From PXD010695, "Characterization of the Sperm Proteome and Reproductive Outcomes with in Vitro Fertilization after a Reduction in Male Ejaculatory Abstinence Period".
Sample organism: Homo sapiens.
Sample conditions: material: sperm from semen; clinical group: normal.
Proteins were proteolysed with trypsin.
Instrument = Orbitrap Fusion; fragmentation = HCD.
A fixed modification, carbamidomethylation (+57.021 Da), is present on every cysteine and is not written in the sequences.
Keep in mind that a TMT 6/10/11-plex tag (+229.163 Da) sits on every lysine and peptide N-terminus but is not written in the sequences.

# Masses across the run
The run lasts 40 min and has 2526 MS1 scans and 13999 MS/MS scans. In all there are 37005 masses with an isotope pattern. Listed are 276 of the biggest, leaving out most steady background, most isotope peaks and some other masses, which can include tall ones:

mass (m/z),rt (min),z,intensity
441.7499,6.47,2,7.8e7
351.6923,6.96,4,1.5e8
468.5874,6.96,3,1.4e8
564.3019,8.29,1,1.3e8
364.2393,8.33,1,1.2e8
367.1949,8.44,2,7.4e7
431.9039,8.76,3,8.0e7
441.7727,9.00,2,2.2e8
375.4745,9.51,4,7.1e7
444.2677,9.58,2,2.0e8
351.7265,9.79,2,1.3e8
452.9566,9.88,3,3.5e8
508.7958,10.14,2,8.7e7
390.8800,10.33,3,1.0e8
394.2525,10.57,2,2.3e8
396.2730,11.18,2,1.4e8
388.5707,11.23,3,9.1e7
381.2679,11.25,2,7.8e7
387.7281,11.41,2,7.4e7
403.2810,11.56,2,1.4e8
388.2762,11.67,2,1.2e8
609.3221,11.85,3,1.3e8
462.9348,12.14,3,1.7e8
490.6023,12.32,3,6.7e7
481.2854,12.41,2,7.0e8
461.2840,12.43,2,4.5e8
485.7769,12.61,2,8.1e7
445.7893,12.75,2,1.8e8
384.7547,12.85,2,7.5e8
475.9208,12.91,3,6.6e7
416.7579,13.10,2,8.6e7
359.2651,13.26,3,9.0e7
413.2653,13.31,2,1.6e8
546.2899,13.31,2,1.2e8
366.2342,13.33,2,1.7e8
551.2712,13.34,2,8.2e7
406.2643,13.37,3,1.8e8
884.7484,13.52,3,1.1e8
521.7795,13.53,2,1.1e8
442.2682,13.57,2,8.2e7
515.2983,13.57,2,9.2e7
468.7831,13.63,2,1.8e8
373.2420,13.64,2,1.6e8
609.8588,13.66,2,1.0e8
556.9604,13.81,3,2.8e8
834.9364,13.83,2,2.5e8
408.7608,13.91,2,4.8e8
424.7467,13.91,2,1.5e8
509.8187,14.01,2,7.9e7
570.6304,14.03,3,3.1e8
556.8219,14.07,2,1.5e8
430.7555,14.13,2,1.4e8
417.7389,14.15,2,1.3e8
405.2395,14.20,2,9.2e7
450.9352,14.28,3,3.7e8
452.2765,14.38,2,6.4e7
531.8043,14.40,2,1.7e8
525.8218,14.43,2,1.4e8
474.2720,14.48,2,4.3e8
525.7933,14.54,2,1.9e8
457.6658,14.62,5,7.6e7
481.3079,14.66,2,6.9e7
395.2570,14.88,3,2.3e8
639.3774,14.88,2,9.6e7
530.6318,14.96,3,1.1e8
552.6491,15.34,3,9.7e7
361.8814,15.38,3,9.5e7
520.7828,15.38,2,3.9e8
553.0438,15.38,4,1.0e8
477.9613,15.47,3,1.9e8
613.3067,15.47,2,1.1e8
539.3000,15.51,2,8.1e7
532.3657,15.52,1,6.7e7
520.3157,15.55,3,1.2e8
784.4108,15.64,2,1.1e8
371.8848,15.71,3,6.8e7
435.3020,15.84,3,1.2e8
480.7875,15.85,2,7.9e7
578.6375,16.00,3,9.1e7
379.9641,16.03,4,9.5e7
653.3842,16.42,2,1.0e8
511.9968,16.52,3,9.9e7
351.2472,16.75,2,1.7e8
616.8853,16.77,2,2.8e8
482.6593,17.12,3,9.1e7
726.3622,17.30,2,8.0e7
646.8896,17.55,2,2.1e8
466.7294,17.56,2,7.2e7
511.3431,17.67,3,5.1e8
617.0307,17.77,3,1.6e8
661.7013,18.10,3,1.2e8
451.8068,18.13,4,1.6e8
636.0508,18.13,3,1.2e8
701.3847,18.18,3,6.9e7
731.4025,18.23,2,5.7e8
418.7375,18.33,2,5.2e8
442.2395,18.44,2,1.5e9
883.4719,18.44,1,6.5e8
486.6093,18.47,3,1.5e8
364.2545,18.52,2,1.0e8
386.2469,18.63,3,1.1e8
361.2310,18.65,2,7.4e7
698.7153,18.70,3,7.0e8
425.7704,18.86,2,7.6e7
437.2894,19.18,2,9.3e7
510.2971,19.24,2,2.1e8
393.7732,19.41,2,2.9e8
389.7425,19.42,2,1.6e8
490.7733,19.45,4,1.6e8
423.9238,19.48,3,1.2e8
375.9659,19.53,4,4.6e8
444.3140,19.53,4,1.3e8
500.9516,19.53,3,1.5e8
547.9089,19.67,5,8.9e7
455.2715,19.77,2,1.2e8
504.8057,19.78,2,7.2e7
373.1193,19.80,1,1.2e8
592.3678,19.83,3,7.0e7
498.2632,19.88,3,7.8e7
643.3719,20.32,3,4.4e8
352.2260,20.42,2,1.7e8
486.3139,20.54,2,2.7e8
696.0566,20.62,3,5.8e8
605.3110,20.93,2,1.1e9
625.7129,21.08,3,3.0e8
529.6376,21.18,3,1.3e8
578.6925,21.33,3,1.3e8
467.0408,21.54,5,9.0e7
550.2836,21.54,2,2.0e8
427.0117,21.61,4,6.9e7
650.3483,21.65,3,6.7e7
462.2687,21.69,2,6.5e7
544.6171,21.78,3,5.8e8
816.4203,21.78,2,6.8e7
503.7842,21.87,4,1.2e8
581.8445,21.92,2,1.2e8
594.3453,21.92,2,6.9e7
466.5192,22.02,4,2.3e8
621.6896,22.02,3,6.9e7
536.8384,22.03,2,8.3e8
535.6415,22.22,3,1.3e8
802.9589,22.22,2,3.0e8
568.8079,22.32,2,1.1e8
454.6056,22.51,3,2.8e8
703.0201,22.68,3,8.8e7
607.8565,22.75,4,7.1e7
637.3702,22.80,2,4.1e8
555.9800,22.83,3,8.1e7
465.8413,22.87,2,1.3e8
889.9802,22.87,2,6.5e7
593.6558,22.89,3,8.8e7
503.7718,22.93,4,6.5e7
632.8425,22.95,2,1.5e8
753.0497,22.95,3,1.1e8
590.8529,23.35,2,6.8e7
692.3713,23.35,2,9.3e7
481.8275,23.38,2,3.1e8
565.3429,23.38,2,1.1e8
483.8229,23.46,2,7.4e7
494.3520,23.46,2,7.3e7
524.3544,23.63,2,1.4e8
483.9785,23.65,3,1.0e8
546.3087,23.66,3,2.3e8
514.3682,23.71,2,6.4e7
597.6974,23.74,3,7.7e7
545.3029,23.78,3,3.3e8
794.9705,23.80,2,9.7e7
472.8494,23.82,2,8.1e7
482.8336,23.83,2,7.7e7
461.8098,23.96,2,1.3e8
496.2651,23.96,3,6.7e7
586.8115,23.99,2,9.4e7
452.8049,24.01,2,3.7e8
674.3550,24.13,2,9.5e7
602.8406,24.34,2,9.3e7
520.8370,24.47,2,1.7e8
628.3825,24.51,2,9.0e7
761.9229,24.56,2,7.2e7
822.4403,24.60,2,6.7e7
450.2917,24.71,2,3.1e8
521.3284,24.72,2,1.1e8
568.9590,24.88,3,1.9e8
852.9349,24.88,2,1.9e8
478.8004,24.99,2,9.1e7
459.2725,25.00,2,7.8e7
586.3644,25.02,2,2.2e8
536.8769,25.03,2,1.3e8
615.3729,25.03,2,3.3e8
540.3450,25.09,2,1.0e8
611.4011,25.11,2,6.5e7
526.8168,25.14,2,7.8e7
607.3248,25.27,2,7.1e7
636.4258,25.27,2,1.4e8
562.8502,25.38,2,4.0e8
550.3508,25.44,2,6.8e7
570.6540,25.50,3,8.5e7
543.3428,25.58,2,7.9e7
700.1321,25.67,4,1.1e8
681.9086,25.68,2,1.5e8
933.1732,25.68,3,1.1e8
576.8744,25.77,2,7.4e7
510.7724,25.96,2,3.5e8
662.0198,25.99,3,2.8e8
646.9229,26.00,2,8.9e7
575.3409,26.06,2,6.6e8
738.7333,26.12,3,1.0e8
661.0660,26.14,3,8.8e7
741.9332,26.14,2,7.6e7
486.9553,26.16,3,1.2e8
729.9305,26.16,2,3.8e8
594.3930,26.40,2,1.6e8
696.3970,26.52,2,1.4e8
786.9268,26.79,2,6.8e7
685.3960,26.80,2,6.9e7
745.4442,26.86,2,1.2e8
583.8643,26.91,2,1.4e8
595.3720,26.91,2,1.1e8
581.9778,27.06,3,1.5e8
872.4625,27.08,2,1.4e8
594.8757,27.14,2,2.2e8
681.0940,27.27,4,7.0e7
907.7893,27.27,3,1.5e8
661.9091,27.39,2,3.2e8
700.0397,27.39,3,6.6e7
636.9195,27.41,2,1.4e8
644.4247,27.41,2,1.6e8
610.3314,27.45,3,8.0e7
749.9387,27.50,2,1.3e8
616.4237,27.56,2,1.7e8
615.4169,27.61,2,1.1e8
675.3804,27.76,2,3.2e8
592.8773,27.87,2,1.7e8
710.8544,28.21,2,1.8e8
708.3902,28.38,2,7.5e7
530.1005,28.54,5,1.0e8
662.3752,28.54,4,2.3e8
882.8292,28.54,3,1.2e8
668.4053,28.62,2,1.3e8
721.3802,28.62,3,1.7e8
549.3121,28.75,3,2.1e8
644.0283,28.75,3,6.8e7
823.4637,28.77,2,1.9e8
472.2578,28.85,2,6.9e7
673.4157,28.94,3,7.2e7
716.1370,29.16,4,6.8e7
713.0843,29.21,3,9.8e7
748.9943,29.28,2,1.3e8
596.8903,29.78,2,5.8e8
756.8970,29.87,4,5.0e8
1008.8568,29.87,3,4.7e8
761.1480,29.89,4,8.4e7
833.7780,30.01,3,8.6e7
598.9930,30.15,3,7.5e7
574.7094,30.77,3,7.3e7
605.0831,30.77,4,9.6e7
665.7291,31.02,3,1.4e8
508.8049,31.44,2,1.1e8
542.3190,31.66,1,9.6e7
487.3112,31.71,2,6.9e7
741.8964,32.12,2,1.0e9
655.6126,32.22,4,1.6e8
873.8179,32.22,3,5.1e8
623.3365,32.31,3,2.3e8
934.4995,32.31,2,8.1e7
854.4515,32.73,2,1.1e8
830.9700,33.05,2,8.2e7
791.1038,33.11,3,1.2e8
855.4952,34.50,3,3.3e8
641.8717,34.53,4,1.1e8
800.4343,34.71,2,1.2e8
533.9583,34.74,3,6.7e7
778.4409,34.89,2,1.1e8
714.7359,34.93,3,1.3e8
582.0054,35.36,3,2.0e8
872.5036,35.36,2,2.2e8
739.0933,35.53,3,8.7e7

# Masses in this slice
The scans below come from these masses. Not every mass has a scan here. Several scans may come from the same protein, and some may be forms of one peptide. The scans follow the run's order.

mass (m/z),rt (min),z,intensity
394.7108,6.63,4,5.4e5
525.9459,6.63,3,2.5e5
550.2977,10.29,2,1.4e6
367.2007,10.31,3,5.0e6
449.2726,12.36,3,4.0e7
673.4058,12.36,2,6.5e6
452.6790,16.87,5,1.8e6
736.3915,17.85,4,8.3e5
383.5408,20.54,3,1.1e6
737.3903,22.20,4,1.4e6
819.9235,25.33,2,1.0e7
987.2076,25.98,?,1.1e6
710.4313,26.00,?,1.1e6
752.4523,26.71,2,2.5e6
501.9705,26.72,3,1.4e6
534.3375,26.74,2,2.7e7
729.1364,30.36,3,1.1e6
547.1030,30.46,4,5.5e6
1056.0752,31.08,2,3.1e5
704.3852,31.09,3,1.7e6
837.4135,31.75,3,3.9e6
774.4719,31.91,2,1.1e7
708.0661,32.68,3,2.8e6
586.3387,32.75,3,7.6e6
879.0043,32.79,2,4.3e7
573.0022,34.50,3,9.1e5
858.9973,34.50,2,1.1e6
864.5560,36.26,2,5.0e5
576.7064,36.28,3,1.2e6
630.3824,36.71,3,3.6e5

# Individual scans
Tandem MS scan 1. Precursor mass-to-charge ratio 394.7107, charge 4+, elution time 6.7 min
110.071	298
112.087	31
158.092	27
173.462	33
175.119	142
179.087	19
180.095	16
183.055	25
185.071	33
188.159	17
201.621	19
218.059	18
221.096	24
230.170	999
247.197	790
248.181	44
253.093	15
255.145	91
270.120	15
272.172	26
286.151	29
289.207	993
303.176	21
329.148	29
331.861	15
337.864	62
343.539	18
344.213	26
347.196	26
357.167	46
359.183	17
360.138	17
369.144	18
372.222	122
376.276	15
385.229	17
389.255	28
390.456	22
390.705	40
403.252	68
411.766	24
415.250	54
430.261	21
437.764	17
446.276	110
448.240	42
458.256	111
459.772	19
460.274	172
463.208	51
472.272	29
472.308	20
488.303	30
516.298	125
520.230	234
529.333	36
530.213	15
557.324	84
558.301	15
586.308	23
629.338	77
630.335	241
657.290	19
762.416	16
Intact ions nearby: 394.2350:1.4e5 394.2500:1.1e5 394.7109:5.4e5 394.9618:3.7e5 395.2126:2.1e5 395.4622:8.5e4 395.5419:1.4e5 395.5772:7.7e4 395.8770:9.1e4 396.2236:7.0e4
Suggested sequence: W[+31.9898]KNHGCQR
Confidence: good, 90%
Source protein: Protein-glutamine gamma-glutamyltransferase 2 (TGM2, P21980)
Assigned peaks: 110.071 (immonium H), 112.087 (immonium R-NH3), 158.092 (y1-NH3), 175.119 (y1), 230.170 (tag ion), 286.151 (y2-NH3), 303.176 (y2), 329.148 (y5(2+)), 390.456 (precursor-NH3(4+)), 390.705 (precursor-NH3(4+) iso1), 403.252 (b2(2+)), 448.240 (b1), 460.274 (b3(2+)), 463.208 (y3), 520.230 (y4), 657.290 (y5)

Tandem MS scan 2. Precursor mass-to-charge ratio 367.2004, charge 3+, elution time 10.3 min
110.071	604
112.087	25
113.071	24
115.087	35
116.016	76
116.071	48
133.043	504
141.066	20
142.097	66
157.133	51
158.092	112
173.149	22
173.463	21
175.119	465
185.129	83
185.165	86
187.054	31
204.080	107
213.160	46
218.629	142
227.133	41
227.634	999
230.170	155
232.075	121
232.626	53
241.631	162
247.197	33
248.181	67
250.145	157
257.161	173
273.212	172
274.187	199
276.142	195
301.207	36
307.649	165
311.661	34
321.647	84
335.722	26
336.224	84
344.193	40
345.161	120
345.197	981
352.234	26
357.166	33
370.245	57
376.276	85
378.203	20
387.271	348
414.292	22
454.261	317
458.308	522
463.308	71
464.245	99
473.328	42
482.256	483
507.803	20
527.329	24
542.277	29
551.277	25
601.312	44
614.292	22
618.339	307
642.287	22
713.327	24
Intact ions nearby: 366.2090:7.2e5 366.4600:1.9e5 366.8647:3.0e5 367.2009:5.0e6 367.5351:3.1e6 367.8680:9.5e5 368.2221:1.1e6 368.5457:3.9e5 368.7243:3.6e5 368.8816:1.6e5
Suggested sequence: DHCALVR
Confidence: firm, 99%
Source protein: Conserved oligomeric Golgi complex subunit 3 (COG3, Q96JB2)
Assigned peaks: 110.071 (immonium H), 112.087 (immonium R-NH3), 133.043 (immonium C(cam)), 157.133 (internal-AL-CO), 158.092 (y1-NH3), 175.119 (y1), 185.129 (internal-AL), 185.165 (internal-LV-CO), 204.080 (internal-CA-CO), 213.160 (internal-LV), 230.170 (tag ion), 232.075 (internal-CA), 232.626 (b2-H2O(2+)), 241.631 (b2(2+)), 257.161 (y2-NH3), 274.187 (y2), 321.647 (b3(2+)), 345.161 (internal-CAL), 345.197 (b1), 357.166 (b4(2+)), 370.245 (y3-NH3), 378.203 (y6(2+)), 387.271 (y3), 454.261 (a2), 458.308 (y4), 464.245 (b2-H2O), 482.256 (b2), 601.312 (y5-NH3), 614.292 (a3), 618.339 (y5), 642.287 (b3), 713.327 (b4)

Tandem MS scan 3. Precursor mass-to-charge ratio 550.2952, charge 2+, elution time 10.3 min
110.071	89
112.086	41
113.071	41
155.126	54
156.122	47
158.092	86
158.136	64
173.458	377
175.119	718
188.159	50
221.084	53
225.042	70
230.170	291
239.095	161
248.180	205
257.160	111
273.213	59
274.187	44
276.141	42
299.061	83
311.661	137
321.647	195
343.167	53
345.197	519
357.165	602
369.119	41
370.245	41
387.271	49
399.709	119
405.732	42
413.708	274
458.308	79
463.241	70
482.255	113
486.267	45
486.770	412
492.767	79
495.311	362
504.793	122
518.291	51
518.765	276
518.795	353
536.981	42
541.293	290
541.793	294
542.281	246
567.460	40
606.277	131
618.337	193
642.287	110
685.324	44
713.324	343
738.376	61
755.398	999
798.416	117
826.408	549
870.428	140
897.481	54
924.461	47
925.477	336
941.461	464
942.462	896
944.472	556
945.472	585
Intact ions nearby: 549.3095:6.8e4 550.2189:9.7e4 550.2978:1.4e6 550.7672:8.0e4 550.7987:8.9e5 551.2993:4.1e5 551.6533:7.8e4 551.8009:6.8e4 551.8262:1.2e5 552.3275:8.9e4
Same neutral mass as scan 2, at another charge and at about the same time. The peaks in common include scan 2's b3, b4, b4(2+), y1, y2, y3, y4 and y5.
Suggested sequence: DHCALVR
Confidence: good, 90%
Source protein: Conserved oligomeric Golgi complex subunit 3 (COG3, Q96JB2)
Assigned peaks: 110.071 (immonium H), 112.086 (immonium R-NH3), 158.092 (y1-NH3), 175.119 (y1), 230.170 (tag ion), 257.160 (y2-NH3), 274.187 (y2), 345.197 (b1), 357.165 (b4(2+)), 370.245 (y3-NH3), 387.271 (y3), 413.708 (b5(2+)), 458.308 (y4), 463.241 (b6(2+)), 482.255 (b2), 541.293 (precursor-H2O(2+)), 541.793 (precursor-H2O(2+) iso1), 618.337 (y5), 642.287 (b3), 685.324 (a4), 713.324 (b4), 738.376 (y6-NH3), 755.398 (y6), 798.416 (a5), 826.408 (b5), 897.481 (a6), 925.477 (b6)

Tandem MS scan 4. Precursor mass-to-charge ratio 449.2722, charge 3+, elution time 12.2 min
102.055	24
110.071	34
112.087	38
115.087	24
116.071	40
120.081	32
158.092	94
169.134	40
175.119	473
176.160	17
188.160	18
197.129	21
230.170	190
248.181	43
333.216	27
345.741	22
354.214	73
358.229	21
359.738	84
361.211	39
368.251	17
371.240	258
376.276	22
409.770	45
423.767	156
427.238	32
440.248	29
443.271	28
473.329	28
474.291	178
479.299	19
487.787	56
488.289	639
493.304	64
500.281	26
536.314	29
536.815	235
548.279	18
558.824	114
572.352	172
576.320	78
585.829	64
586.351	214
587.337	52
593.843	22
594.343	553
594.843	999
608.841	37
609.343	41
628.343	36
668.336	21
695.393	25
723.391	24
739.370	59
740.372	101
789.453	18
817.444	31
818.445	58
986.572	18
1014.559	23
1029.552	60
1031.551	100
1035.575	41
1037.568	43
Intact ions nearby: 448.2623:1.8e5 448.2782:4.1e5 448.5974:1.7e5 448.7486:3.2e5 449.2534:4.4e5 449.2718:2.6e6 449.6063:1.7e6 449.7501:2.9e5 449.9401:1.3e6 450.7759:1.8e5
Suggested sequence: MKQEPVR
Confidence: firm, 99%
Source protein: Rho-related GTP-binding protein RhoC (RHOC, P08134) (or a close relative)
Assigned peaks: 102.055 (immonium E), 112.087 (immonium R-NH3), 158.092 (y1-NH3), 175.119 (y1), 230.170 (tag ion), 333.216 (a1), 354.214 (y3-NH3), 359.738 (b2(2+)), 361.211 (b1), 371.240 (y3), 423.767 (b3(2+)), 443.271 (precursor-H2O(3+)), 488.289 (b4(2+)), 493.304 (y6(2+)), 500.281 (y4), 536.815 (b5(2+)), 586.351 (b6(2+)), 628.343 (y5)

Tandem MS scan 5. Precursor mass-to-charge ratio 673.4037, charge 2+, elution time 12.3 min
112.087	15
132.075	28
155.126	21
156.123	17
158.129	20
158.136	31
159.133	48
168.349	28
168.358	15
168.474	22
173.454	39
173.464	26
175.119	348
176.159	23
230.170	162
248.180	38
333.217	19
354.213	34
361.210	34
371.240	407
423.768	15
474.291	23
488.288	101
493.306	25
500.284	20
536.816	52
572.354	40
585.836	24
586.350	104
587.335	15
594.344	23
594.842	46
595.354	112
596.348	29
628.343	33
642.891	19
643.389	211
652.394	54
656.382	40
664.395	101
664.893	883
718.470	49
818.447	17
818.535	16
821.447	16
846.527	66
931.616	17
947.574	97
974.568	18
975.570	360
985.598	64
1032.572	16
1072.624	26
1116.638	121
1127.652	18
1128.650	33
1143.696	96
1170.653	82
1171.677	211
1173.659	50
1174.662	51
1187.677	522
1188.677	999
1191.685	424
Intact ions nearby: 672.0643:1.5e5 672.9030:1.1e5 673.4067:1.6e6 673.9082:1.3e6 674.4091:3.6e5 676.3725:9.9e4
The same neutral mass as scan 4, at another charge and at about the same time. Shared peaks include scan 4's b4(2+), b5(2+), b6(2+), y1, y3, y4, y5 and y6(2+).
Suggested sequence: MKQEPVR
Confidence: firm, 99%
Source protein: Rho-related GTP-binding protein RhoC (RHOC, P08134) (or a close relative)
Assigned peaks: 112.087 (immonium R-NH3), 175.119 (y1), 230.170 (tag ion), 333.217 (a1), 354.213 (y3-NH3), 361.210 (b1), 371.240 (y3), 488.288 (b4(2+)), 493.306 (y6(2+)), 500.284 (y4), 536.816 (b5(2+)), 586.350 (b6(2+)), 628.343 (y5), 664.395 (precursor-H2O(2+)), 664.893 (precursor-NH3(2+)), 718.470 (b2), 818.535 (a3), 846.527 (b3), 947.574 (a4), 975.570 (b4), 985.598 (y6), 1072.624 (b5)

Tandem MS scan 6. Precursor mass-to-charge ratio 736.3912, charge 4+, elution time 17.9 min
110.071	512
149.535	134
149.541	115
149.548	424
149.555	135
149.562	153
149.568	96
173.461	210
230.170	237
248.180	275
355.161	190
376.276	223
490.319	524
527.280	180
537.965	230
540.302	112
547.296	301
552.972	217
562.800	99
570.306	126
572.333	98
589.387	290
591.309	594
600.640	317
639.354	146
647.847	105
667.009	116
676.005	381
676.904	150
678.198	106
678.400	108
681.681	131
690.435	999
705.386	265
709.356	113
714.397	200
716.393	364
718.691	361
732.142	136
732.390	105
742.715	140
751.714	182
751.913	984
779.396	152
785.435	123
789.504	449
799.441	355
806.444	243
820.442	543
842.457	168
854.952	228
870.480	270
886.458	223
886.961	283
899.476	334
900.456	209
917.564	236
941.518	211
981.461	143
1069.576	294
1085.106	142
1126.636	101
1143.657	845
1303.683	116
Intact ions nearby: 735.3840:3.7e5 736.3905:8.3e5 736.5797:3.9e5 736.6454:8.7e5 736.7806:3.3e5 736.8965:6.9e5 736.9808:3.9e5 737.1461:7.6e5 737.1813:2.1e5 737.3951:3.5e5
Suggested sequence: APRPLEETPGPGAHCPEQVTVNK
Confidence: good, 90%
Source protein: Protein CIMAP1D (CIMAP1D, Q3SX64)
Assigned peaks: 110.071 (immonium H), 230.170 (tag ion), 355.161 (internal-PEQ), 376.276 (y1), 490.319 (y2), 547.296 (b14(3+)), 572.333 (y8(2+)), 589.387 (y3), 600.640 (b15(3+)), 639.354 (b10(2+)), 676.005 (b17(3+)), 690.435 (y4), 716.393 (b12(2+)), 718.691 (b18(3+)), 732.142 (precursor-NH3(4+)), 732.390 (precursor-NH3(4+) iso1), 751.714 (b19(3+)), 751.913 (b13(2+)), 789.504 (y5), 820.442 (b14(2+)), 900.456 (b15(2+)), 917.564 (y6), 1126.636 (y8-NH3), 1143.657 (y8), 1303.683 (y9)

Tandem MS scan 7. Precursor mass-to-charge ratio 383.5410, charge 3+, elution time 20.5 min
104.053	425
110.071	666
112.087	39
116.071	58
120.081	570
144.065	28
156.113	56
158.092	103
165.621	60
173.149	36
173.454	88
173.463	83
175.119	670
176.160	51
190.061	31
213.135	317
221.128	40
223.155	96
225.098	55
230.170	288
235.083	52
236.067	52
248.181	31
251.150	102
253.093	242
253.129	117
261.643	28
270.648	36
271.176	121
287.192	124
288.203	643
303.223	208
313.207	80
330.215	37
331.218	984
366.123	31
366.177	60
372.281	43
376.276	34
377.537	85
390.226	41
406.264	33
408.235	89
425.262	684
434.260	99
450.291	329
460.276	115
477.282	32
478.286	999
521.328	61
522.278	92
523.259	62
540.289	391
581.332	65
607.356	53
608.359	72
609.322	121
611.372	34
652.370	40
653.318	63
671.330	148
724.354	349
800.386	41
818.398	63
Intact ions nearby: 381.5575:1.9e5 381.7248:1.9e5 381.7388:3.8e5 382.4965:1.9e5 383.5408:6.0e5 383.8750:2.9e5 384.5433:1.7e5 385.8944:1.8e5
Suggested sequence: TFMDHLR
Confidence: firm, 99%
Source protein: E3 ubiquitin-protein ligase UBR2 (UBR2, Q8IWV8)
Assigned peaks: 104.053 (immonium M), 110.071 (immonium H), 112.087 (immonium R-NH3), 120.081 (immonium F), 158.092 (y1-NH3), 175.119 (y1), 213.135 (y3(2+)), 223.155 (internal-HL-CO), 225.098 (internal-DH-CO), 230.170 (tag ion), 251.150 (internal-HL), 253.093 (internal-DH), 261.643 (y4-H2O(2+)), 270.648 (y4(2+)), 271.176 (y2-NH3), 288.203 (y2), 303.223 (a1), 331.218 (b1), 366.177 (internal-DHL), 377.537 (precursor-H2O(3+)), 408.235 (y3-NH3), 425.262 (y3), 450.291 (a2), 460.276 (b2-H2O), 478.286 (b2), 522.278 (y4-H2O), 523.259 (y4-NH3), 540.289 (y4), 581.332 (a3), 609.322 (b3), 653.318 (y5-H2O), 671.330 (y5), 724.354 (b4), 800.386 (y6-H2O), 818.398 (y6)

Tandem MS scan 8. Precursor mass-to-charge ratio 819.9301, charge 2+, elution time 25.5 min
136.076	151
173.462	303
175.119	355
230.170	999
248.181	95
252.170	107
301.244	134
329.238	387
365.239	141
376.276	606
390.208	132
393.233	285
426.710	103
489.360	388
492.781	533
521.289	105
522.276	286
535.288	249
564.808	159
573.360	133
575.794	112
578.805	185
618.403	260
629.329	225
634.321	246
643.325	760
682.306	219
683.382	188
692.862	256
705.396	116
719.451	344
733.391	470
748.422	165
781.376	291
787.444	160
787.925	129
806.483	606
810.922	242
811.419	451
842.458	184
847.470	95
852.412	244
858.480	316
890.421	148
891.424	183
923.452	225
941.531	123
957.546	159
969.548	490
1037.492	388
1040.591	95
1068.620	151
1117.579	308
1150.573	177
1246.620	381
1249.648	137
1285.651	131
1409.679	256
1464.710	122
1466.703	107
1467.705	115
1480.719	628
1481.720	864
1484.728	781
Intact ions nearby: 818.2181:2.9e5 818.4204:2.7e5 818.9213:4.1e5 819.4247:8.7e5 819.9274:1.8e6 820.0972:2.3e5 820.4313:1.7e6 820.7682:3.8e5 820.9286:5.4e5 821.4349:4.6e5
Suggested sequence: YECVAANLVGSAR
Confidence: firm, 99%
Source protein: Matrix-remodeling-associated protein 5 (MXRA5, Q9NR99)
Assigned peaks: 136.076 (immonium Y), 175.119 (y1), 230.170 (tag ion), 365.239 (a1), 390.208 (y4), 393.233 (b1), 522.276 (b2), 682.306 (b3), 781.376 (b4), 787.444 (y8), 810.922 (precursor-H2O(2+)), 811.419 (precursor-NH3(2+)), 852.412 (b5), 858.480 (y9), 923.452 (b6), 957.546 (y10), 1037.492 (b7), 1117.579 (y11), 1150.573 (b8), 1246.620 (y12), 1249.648 (b9)

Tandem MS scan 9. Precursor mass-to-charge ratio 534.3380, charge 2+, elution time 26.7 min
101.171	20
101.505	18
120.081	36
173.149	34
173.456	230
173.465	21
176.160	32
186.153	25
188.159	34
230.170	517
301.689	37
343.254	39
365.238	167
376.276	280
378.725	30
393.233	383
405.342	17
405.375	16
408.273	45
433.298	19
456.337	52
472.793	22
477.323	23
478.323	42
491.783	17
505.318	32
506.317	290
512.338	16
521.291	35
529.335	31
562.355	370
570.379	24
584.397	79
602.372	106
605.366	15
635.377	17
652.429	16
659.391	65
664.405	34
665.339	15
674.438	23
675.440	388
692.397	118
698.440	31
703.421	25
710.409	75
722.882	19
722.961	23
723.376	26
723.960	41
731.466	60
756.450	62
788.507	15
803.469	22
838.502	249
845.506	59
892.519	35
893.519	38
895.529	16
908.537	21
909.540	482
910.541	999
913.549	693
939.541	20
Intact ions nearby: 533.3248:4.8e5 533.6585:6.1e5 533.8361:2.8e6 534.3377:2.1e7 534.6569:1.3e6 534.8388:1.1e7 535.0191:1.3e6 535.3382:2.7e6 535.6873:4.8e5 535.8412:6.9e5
Suggested sequence: no confident match
Part of the spectrum fits: IIQFNPGPEK (3+, m/z 534.32): 376.276 (y1), 456.337 (b2), 505.318 (y2), 584.397 (b3), 602.372 (y3), 659.391 (y4), 731.466 (b4), 756.450 (y5), 845.506 (b5)

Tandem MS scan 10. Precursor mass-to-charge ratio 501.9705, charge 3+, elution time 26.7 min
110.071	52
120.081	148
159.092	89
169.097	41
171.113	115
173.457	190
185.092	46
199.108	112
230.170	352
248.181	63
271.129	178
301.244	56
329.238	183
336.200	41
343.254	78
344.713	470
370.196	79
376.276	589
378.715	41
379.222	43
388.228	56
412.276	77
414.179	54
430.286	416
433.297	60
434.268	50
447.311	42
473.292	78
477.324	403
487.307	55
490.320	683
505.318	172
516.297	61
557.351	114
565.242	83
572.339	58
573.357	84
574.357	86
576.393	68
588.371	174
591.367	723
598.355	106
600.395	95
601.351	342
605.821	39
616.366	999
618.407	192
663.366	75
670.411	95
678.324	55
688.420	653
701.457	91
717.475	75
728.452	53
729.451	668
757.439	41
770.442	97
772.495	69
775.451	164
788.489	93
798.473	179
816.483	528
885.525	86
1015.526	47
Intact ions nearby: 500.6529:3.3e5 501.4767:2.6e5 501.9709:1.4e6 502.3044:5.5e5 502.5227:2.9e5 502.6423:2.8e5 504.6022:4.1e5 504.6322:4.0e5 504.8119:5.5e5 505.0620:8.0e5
Suggested sequence: VTWLSPTNK
Confidence: firm, 99%
Source protein: Matrix-remodeling-associated protein 5 (MXRA5, Q9NR99)
Assigned peaks: 159.092 (immonium W), 171.113 (internal-PT-CO), 185.092 (internal-SP), 199.108 (internal-PT), 230.170 (tag ion), 301.244 (a1), 329.238 (b1), 336.200 (y4-NH3(2+)), 344.713 (y4(2+)), 376.276 (y1), 379.222 (y5-H2O(2+)), 388.228 (y5(2+)), 412.276 (b2-H2O), 430.286 (b2), 473.292 (y2-NH3), 490.320 (y2), 573.357 (y3-H2O), 588.371 (a3), 591.367 (y3), 598.355 (b3-H2O), 616.366 (b3), 670.411 (y4-H2O), 688.420 (y4), 701.457 (a4), 729.451 (b4), 757.439 (y5-H2O), 775.451 (y5), 788.489 (a5), 798.473 (b5-H2O), 816.483 (b5)

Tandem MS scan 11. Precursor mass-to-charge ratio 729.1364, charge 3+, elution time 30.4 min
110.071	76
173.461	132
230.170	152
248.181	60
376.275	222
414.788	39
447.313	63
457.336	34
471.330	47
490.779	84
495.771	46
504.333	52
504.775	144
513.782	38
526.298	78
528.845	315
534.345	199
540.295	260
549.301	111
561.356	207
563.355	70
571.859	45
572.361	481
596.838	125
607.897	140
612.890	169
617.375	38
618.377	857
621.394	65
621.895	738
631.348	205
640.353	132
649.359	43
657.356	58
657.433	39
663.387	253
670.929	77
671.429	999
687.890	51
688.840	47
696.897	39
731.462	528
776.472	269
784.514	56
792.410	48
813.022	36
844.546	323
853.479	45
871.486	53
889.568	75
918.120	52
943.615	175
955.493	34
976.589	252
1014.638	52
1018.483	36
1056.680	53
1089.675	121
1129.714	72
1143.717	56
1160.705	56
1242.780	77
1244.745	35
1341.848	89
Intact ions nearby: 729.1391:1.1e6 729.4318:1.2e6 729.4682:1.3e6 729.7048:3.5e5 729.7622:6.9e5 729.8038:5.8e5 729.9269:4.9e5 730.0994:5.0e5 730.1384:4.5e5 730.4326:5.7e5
Suggested sequence: KGALLDSVVILGGQK
Confidence: firm, 99%
Source protein: Calicin (CCIN, Q13939)
Assigned peaks: 230.170 (tag ion), 376.275 (y1), 414.788 (b4(2+)), 471.330 (b5(2+)), 504.333 (y2), 528.845 (b6(2+)), 561.356 (y3), 563.355 (b7-H2O(2+)), 572.361 (b7(2+)), 612.890 (b8-H2O(2+)), 618.377 (y4), 621.895 (b8(2+)), 671.429 (b9(2+)), 731.462 (y5), 784.514 (b11(2+)), 813.022 (b12(2+)), 844.546 (y6), 943.615 (y7), 1056.680 (b6), 1129.714 (y9), 1143.717 (b7), 1242.780 (b8), 1244.745 (y10), 1341.848 (b9)

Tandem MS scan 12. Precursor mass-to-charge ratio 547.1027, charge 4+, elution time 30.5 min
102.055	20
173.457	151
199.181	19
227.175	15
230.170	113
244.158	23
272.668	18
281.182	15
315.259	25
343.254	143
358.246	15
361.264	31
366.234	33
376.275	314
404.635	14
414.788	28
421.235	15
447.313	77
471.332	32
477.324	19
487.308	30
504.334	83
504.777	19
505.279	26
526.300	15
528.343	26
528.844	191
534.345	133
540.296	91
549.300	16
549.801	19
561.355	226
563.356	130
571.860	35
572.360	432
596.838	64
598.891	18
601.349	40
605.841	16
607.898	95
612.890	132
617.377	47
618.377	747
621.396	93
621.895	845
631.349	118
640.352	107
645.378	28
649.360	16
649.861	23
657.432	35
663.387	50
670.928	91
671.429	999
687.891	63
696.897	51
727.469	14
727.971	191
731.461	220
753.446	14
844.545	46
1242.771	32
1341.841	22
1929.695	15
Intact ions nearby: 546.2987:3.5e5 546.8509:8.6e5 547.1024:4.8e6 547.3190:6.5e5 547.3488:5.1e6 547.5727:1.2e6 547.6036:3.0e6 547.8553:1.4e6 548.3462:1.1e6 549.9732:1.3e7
The same neutral mass as scan 11, at another charge and at about the same time. Recurring here: scan 11's b9, b9(2+), y1, y2, y3, y4, y5 and y6.
Suggested sequence: KGALLDSVVILGGQK
Confidence: firm, 99%
Source protein: Calicin (CCIN, Q13939)
Assigned peaks: 199.181 (internal-LL-CO), 227.175 (internal-LL), 230.170 (tag ion), 244.158 (y2-NH3(2+)), 272.668 (y3-NH3(2+)), 281.182 (y3(2+)), 358.246 (b3(2+)), 366.234 (y5(2+)), 376.275 (y1), 414.788 (b4(2+)), 471.332 (b5(2+)), 487.308 (y2-NH3), 504.334 (y2), 528.844 (b6(2+)), 561.355 (y3), 563.356 (b7-H2O(2+)), 572.360 (b7(2+)), 601.349 (y4-NH3), 612.890 (b8-H2O(2+)), 618.377 (y4), 621.895 (b8(2+)), 671.429 (b9(2+)), 727.971 (b10(2+)), 731.461 (y5), 844.545 (y6), 1242.771 (b8), 1341.841 (b9)

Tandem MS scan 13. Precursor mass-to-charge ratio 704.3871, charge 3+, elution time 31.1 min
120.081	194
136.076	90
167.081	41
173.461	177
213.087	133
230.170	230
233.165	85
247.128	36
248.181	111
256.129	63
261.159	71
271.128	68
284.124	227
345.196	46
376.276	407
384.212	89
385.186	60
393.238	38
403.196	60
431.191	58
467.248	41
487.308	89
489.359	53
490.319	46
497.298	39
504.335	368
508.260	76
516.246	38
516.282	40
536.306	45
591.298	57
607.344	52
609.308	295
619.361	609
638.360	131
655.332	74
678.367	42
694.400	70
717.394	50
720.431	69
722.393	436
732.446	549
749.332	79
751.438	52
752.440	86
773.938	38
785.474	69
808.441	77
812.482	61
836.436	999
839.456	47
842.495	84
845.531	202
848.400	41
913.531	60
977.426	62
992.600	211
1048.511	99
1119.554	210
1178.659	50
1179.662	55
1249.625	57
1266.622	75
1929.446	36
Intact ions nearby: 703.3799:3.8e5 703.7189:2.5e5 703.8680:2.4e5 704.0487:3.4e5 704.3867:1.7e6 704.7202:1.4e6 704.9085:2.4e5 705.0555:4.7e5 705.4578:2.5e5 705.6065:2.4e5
Suggested sequence: DYTINPN[+0.9840]AFLLDQK
Confidence: firm, 99%
Source protein: Calicin (CCIN, Q13939)
Assigned peaks: 120.081 (immonium F), 136.076 (immonium Y), 213.087 (internal-PN[+0.9840]), 230.170 (tag ion), 233.165 (internal-FL-CO), 261.159 (internal-FL), 284.124 (internal-PN[+0.9840]A), 345.196 (b1), 376.276 (y1), 431.191 (internal-PN[+0.9840]AF), 487.308 (y2-NH3), 504.335 (y2), 508.260 (b2), 591.298 (b3-H2O), 609.308 (b3), 619.361 (y3), 638.360 (y9(2+)), 694.400 (a4), 722.393 (b4), 732.446 (y4), 808.441 (a5), 836.436 (b5), 845.531 (y5), 992.600 (y6), 1048.511 (b7), 1119.554 (b8), 1178.659 (y8), 1179.662 (y8 iso1), 1266.622 (b9)

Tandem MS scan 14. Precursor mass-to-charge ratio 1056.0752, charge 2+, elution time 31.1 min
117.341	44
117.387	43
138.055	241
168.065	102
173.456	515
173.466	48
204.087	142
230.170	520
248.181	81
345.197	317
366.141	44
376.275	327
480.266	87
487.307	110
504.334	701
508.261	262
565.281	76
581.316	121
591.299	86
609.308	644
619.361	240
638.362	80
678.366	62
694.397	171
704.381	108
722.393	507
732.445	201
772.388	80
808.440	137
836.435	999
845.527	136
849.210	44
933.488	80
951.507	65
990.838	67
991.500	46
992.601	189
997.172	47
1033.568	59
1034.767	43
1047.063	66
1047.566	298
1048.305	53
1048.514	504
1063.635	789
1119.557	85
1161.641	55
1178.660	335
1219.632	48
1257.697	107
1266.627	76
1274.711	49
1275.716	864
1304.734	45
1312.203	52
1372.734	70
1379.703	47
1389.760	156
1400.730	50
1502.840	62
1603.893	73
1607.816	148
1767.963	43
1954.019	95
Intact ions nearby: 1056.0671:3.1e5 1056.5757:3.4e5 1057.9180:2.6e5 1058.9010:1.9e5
Same neutral mass as scan 13, at another charge and at about the same time. Recurring here: scan 13's y1, y2, y3, y4, y5, y6, y8 and y9(2+).
Suggested sequence: DYTINPN[+0.9840]AFLLDQK
Confidence: firm, 99%
Source protein: Calicin (CCIN, Q13939)
Assigned peaks: 230.170 (tag ion), 345.197 (b1), 376.275 (y1), 480.266 (a2), 487.307 (y2-NH3), 504.334 (y2), 508.261 (b2), 581.316 (a3), 591.299 (b3-H2O), 609.308 (b3), 619.361 (y3), 638.362 (y9(2+)), 694.397 (a4), 704.381 (b4-H2O), 722.393 (b4), 732.445 (y4), 808.440 (a5), 836.435 (b5), 845.527 (y5), 933.488 (b6), 992.601 (y6), 1047.063 (precursor-H2O(2+)), 1047.566 (precursor-NH3(2+)), 1048.514 (b7), 1063.635 (y7), 1119.557 (b8), 1161.641 (y8-NH3), 1178.660 (y8), 1257.697 (y9-H2O), 1266.627 (b9), 1275.716 (y9), 1372.734 (y10-NH3), 1379.703 (b10), 1389.760 (y10), 1502.840 (y11), 1603.893 (y12), 1607.816 (b12)

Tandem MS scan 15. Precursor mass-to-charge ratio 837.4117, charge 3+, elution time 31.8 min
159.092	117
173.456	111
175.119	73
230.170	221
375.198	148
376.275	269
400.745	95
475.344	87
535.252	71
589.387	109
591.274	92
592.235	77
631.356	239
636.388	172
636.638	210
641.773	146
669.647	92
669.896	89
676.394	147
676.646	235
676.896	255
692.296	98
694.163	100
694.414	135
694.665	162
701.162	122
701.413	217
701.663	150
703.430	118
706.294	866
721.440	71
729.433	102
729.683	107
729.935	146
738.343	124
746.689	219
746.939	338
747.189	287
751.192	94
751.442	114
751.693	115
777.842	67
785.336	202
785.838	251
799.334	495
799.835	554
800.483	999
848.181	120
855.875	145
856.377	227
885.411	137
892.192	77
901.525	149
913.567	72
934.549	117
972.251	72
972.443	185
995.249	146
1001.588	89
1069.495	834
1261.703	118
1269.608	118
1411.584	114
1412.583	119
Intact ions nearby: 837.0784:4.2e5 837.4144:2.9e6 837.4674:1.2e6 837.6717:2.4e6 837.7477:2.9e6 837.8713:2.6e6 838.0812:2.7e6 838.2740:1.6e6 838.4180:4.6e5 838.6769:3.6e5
Suggested sequence: unassigned

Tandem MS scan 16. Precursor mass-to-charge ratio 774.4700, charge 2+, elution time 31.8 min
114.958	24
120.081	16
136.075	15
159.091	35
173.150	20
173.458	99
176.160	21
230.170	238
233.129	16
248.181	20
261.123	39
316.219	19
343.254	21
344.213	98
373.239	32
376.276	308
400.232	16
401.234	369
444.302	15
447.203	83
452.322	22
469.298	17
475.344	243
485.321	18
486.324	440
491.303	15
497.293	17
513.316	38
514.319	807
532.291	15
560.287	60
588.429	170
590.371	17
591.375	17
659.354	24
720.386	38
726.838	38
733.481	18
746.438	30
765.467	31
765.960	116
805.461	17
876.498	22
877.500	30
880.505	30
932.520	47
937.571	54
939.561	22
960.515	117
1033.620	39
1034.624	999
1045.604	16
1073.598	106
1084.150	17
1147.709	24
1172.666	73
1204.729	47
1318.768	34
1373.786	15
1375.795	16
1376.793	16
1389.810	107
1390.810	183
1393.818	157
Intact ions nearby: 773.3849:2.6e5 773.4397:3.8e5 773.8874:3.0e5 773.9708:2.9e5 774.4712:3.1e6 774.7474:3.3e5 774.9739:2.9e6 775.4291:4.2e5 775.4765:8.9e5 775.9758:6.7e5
Suggested sequence: NGIPYWIVK
Confidence: firm, 99%
Source protein: Pro-cathepsin H (CTSH, P09668)
Assigned peaks: 136.075 (immonium Y), 159.091 (immonium W), 230.170 (tag ion), 233.129 (internal-PY-CO), 261.123 (internal-PY), 316.219 (a1), 344.213 (b1), 373.239 (a2), 376.276 (y1), 401.234 (b2), 447.203 (internal-PYW), 475.344 (y2), 486.324 (a3), 497.293 (b3-NH3), 514.319 (b3), 560.287 (internal-IPYW), 588.429 (y3), 659.354 (internal-PYWIV), 765.467 (precursor-H2O(2+)), 765.960 (precursor-NH3(2+)), 932.520 (a6), 937.571 (y5), 960.515 (b6), 1034.624 (y6), 1045.604 (a7), 1073.598 (b7), 1147.709 (y7), 1172.666 (b8), 1204.729 (y8)

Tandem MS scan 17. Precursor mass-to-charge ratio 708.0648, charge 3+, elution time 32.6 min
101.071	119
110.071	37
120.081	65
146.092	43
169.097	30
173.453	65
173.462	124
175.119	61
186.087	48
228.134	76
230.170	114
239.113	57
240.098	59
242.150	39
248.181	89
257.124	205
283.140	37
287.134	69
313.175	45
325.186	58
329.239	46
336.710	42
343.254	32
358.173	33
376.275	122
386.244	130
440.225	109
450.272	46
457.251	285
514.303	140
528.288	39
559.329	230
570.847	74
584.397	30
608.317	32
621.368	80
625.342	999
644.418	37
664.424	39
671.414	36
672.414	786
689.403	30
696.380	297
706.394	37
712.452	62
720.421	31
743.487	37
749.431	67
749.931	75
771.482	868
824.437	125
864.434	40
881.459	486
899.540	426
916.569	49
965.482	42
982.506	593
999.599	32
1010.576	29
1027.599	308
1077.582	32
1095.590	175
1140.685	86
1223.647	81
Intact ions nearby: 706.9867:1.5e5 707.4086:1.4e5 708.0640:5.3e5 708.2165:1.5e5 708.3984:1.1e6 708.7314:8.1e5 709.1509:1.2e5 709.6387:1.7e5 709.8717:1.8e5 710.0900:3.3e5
Suggested sequence: VTELVQQLTGQAPAPGQR
Confidence: firm, 99%
Source protein: Ubiquitin-like modifier-activating enzyme 7 (UBA7, P41226)
Assigned peaks: 101.071 (immonium Q), 169.097 (internal-AP), 175.119 (y1), 186.087 (internal-GQ), 228.134 (internal-VQ), 230.170 (tag ion), 242.150 (internal-QL), 257.124 (internal-QQ), 283.140 (internal-PGQ), 287.134 (internal-TGQ), 313.175 (y6(2+)), 329.239 (b1), 358.173 (internal-TGQA), 440.225 (y4-NH3), 457.251 (y4), 528.288 (y5), 559.329 (b3), 608.317 (y6-NH3), 625.342 (y6), 644.418 (a4), 672.414 (b4), 696.380 (y7), 743.487 (a5), 771.482 (b5), 824.437 (y8), 864.434 (y9-NH3), 881.459 (y9), 899.540 (b6), 965.482 (y10-NH3), 982.506 (y10), 999.599 (a7), 1010.576 (b7-NH3), 1027.599 (b7), 1077.582 (y11-H2O), 1095.590 (y11), 1140.685 (b8), 1223.647 (y12)

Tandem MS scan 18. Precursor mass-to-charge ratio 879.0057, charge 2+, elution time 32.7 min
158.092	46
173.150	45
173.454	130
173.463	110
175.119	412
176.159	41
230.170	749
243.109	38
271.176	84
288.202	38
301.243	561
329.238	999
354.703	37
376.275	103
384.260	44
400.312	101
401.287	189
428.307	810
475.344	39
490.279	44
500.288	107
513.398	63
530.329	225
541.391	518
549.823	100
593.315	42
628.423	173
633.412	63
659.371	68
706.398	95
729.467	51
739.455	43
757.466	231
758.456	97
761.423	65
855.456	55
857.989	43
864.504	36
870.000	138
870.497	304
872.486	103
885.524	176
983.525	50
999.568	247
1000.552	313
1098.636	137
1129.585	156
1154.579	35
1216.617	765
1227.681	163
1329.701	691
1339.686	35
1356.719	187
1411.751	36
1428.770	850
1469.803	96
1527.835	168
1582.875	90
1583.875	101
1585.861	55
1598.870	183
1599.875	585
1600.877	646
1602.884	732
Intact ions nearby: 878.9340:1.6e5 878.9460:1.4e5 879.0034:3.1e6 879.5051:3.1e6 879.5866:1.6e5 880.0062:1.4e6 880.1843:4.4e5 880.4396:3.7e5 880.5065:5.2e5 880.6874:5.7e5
Suggested sequence: VVISEQNVEELLR
Confidence: firm, 99%
Source protein: Calicin (CCIN, Q13939)
Assigned peaks: 158.092 (y1-NH3), 175.119 (y1), 230.170 (tag ion), 243.109 (internal-QN), 271.176 (y2-NH3), 288.202 (y2), 301.243 (a1), 329.238 (b1), 384.260 (y3-NH3), 400.312 (a2), 401.287 (y3), 428.307 (b2), 513.398 (a3), 530.329 (y4), 541.391 (b3), 628.423 (b4), 659.371 (y5), 729.467 (a5), 739.455 (b5-H2O), 757.466 (b5), 855.456 (y7-NH3), 870.000 (precursor-H2O(2+)), 870.497 (precursor-NH3(2+)), 872.486 (y7), 885.524 (b6), 983.525 (y8-NH3), 999.568 (b7), 1098.636 (b8), 1129.585 (y9), 1216.617 (y10), 1227.681 (b9), 1329.701 (y11), 1339.686 (b10-NH3), 1356.719 (b10), 1411.751 (y12-NH3), 1428.770 (y12), 1469.803 (b11), 1582.875 (b12), 1583.875 (b12 iso1)

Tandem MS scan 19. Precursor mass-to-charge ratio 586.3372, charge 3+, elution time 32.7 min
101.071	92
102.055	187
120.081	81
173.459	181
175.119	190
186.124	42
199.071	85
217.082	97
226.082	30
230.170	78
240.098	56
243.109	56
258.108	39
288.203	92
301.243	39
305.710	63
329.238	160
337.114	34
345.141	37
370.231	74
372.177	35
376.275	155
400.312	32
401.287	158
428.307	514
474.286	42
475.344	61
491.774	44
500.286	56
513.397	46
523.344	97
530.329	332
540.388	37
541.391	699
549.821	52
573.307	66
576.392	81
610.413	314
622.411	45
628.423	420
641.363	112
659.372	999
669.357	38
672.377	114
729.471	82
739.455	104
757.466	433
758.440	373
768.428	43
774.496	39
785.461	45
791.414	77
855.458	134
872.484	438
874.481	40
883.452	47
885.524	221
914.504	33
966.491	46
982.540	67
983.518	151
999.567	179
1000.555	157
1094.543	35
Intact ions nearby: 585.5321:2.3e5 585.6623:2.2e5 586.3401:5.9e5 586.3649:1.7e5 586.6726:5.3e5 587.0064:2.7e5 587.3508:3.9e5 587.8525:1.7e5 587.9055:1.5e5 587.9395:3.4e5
Same neutral mass as scan 18, in a different charge state and at about the same time. Shared peaks include that scan's b6, b7, y1, y2, y3, y4, y5 and y7.
Suggested sequence: VVISEQNVEELLR
Confidence: firm, 99%
Source protein: Calicin (CCIN, Q13939)
Assigned peaks: 101.071 (immonium Q), 102.055 (immonium E), 175.119 (y1), 199.071 (internal-SE-H2O), 217.082 (internal-SE), 230.170 (tag ion), 240.098 (internal-EQ-H2O), 243.109 (internal-QN), 258.108 (internal-EQ), 288.203 (y2), 301.243 (a1), 329.238 (b1), 345.141 (internal-SEQ), 372.177 (internal-EEL), 400.312 (a2), 401.287 (y3), 428.307 (b2), 491.774 (y8-H2O(2+)), 513.397 (a3), 530.329 (y4), 541.391 (b3), 610.413 (b4-H2O), 628.423 (b4), 641.363 (y5-H2O), 659.372 (y5), 729.471 (a5), 739.455 (b5-H2O), 757.466 (b5), 758.440 (y6), 855.458 (y7-NH3), 872.484 (y7), 885.524 (b6), 982.540 (b7-NH3), 983.518 (y8-NH3), 999.567 (b7)

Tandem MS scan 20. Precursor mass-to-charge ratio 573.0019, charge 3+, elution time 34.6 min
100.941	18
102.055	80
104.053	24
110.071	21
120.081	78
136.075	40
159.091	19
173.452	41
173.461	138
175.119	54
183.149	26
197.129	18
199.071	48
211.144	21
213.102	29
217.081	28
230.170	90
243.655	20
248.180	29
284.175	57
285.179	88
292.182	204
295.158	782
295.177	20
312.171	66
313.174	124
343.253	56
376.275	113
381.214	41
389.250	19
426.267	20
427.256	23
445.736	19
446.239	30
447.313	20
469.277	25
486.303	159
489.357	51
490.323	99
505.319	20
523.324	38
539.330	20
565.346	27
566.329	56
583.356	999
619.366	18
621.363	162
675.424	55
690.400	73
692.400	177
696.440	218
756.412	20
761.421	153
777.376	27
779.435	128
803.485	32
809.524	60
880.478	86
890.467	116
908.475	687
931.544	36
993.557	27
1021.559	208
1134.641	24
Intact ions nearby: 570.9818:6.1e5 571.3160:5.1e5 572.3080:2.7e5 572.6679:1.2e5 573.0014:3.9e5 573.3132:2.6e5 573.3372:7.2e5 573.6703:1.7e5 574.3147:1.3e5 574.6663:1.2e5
Suggested sequence: IFMASEILPPTLR
Confidence: firm, 99%
Source protein: Ras GTPase-activating protein 1 (RASA1, P20936)
Assigned peaks: 102.055 (immonium E), 104.053 (immonium M), 120.081 (immonium F), 175.119 (y1), 183.149 (internal-LP-CO), 199.071 (internal-SE-H2O), 211.144 (internal-LP), 217.081 (internal-SE), 230.170 (tag ion), 243.655 (y4(2+)), 292.182 (y5(2+)), 343.253 (b1), 389.250 (y3), 469.277 (y4-NH3), 486.303 (y4), 490.323 (b2), 565.346 (y5-H2O), 566.329 (y5-NH3), 583.356 (y5), 621.363 (b3), 692.400 (b4), 696.440 (y6), 761.421 (b5-H2O), 779.435 (b5), 809.524 (y7), 880.478 (a6), 890.467 (b6-H2O), 908.475 (b6), 1021.559 (b7), 1134.641 (b8)

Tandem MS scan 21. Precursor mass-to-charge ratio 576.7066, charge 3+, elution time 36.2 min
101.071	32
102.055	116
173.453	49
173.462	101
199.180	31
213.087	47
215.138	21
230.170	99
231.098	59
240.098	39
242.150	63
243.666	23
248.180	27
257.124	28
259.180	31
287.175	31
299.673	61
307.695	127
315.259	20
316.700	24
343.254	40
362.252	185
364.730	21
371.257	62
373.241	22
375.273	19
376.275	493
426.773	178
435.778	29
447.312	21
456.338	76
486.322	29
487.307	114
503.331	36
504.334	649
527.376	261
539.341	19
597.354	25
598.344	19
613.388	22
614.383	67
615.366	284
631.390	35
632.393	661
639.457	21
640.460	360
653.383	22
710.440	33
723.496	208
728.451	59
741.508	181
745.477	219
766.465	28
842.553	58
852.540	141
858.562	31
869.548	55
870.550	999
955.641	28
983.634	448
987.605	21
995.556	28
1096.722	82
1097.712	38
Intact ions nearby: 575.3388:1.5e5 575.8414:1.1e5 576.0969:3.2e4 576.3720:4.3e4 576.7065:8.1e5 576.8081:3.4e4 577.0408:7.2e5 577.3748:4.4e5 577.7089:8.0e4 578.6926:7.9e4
Suggested sequence: LLAITELLQQK
Confidence: firm, 99%
Source protein: Ras GTPase-activating protein 1 (RASA1, P20936)
Assigned peaks: 101.071 (immonium Q), 102.055 (immonium E), 213.087 (internal-TE-H2O), 215.138 (internal-IT), 230.170 (tag ion), 231.098 (internal-TE), 242.150 (internal-LQ), 257.124 (internal-QQ), 315.259 (a1), 316.700 (y3(2+)), 343.254 (b1), 364.730 (y4-NH3(2+)), 373.241 (y4(2+)), 376.275 (y1), 456.338 (b2), 486.322 (y2-H2O), 487.307 (y2-NH3), 504.334 (y2), 527.376 (b3), 614.383 (y3-H2O), 615.366 (y3-NH3), 632.393 (y3), 640.460 (b4), 723.496 (b5-H2O), 728.451 (y4-NH3), 741.508 (b5), 745.477 (y4), 842.553 (a6), 852.540 (b6-H2O), 858.562 (y5), 870.550 (b6), 955.641 (a7), 983.634 (b7), 987.605 (y6), 1096.722 (b8)

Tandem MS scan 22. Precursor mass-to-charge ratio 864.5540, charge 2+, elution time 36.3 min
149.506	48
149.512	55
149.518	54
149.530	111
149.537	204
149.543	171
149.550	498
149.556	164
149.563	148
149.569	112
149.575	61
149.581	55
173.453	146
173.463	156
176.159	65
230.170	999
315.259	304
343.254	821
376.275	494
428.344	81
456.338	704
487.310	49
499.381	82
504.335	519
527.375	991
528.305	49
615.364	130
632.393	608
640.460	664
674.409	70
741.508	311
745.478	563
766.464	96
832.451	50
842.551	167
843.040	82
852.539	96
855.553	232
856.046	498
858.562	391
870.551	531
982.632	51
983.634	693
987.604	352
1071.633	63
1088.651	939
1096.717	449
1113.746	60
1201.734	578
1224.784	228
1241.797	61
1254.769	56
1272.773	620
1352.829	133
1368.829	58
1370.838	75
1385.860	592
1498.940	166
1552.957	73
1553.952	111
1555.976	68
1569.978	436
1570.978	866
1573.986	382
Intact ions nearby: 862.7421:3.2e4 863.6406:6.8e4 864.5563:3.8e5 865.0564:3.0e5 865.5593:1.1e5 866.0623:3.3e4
The same neutral mass as scan 21, in a different charge state and at about the same time. The peaks in common include scan 21's b7, b8, y1, y2, y3, y4, y5 and y6.
Suggested sequence: LLAITELLQQK
Confidence: firm, 99%
Source protein: Ras GTPase-activating protein 1 (RASA1, P20936)
Assigned peaks: 230.170 (tag ion), 315.259 (a1), 343.254 (b1), 376.275 (y1), 428.344 (a2), 456.338 (b2), 487.310 (y2-NH3), 499.381 (a3), 504.335 (y2), 527.375 (b3), 615.364 (y3-NH3), 632.393 (y3), 640.460 (b4), 741.508 (b5), 745.478 (y4), 842.551 (a6), 852.539 (b6-H2O), 855.553 (precursor-H2O(2+)), 856.046 (precursor-NH3(2+)), 858.562 (y5), 870.551 (b6), 983.634 (b7), 987.604 (y6), 1071.633 (y7-NH3), 1088.651 (y7), 1096.717 (b8), 1201.734 (y8), 1224.784 (b9), 1254.769 (y9-H2O), 1272.773 (y9), 1352.829 (b10), 1368.829 (y10-NH3), 1385.860 (y10)

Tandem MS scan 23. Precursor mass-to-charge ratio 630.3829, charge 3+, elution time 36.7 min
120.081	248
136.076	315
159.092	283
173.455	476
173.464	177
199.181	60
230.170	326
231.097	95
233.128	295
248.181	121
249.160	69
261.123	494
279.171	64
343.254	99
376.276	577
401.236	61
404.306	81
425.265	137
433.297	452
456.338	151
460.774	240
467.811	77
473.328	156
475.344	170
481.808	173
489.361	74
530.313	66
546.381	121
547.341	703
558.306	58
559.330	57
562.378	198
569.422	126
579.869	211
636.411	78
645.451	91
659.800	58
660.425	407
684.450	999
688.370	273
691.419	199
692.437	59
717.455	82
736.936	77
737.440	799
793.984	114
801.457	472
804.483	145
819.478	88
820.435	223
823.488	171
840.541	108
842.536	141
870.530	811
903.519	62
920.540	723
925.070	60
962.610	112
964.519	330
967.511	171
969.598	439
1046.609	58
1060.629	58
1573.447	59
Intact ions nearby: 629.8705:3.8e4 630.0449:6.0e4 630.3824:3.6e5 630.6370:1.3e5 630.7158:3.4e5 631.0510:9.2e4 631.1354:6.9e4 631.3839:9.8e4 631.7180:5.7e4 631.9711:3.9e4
Suggested sequence: LILDWVPYINGK
Confidence: firm, 99%
Source protein: Cytochrome b-c1 complex subunit 10 (UQCR11, O14957)
Assigned peaks: 136.076 (immonium Y), 159.092 (immonium W), 230.170 (tag ion), 233.128 (internal-PY-CO), 261.123 (internal-PY), 343.254 (b1), 376.276 (y1), 433.297 (y2), 456.338 (b2), 460.774 (y6(2+)), 530.313 (y3-NH3), 547.341 (y3), 569.422 (b3), 660.425 (y4), 684.450 (b4), 823.488 (y5), 842.536 (a5), 870.530 (b5), 903.519 (y6-NH3), 920.540 (y6), 969.598 (b6)

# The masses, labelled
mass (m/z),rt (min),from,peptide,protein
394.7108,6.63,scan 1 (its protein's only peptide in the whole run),W[+31.9898]KNHGCQR,TGM2 (rests on one peptide)
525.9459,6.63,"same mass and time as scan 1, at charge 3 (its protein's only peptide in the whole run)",W[+31.9898]KNHGCQR,TGM2 (rests on one peptide)
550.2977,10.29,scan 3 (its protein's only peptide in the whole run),DHCALVR,COG3 (rests on one peptide)
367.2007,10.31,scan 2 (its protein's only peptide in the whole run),DHCALVR,COG3 (rests on one peptide)
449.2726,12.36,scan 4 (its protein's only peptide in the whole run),MKQEPVR,RHOC (or a close relative) (rests on one peptide)
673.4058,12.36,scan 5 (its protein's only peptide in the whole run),MKQEPVR,RHOC (or a close relative) (rests on one peptide)
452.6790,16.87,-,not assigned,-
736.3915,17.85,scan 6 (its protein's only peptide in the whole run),APRPLEETPGPGAHCPEQVTVNK,CIMAP1D (rests on one peptide)
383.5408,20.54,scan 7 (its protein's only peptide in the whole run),TFMDHLR,UBR2 (rests on one peptide)
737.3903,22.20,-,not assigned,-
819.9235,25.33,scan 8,YECVAANLVGSAR,MXRA5
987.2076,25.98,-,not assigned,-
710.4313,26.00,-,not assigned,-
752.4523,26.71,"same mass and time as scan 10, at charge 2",VTWLSPTNK,MXRA5
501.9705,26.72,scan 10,VTWLSPTNK,MXRA5
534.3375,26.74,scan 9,not assigned,-
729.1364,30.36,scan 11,KGALLDSVVILGGQK,CCIN
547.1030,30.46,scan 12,KGALLDSVVILGGQK,CCIN
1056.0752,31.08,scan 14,DYTINPN[+0.9840]AFLLDQK,CCIN
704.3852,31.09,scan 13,DYTINPN[+0.9840]AFLLDQK,CCIN
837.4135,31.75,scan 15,not assigned,-
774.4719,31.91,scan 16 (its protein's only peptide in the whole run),NGIPYWIVK,CTSH (rests on one peptide)
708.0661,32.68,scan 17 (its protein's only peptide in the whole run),VTELVQQLTGQAPAPGQR,UBA7 (rests on one peptide)
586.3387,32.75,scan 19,VVISEQNVEELLR,CCIN
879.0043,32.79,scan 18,VVISEQNVEELLR,CCIN
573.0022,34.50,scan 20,IFMASEILPPTLR,RASA1
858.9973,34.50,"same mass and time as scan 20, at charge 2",IFMASEILPPTLR,RASA1
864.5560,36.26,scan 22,LLAITELLQQK,RASA1
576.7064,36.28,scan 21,LLAITELLQQK,RASA1
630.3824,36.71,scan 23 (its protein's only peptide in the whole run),LILDWVPYINGK,UQCR11 (rests on one peptide)

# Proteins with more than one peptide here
- Scans 8 and 10: 2 peptides of Matrix-remodeling-associated protein 5 (MXRA5, Q9NR99). These scans cover residues 2120-2132 and 2378-2386 of its 2828 residues.
- Scans 11, 12, 13, 14, 18 and 19: 3 peptides of Calicin (CCIN, Q13939). These scans cover residues 94-106, 274-288 and 543-556 of its 588 residues.
- Scans 20, 21 and 22: 2 peptides of Ras GTPase-activating protein 1 (RASA1, P20936). These scans cover residues 859-871 and 1026-1036 of its 1047 residues.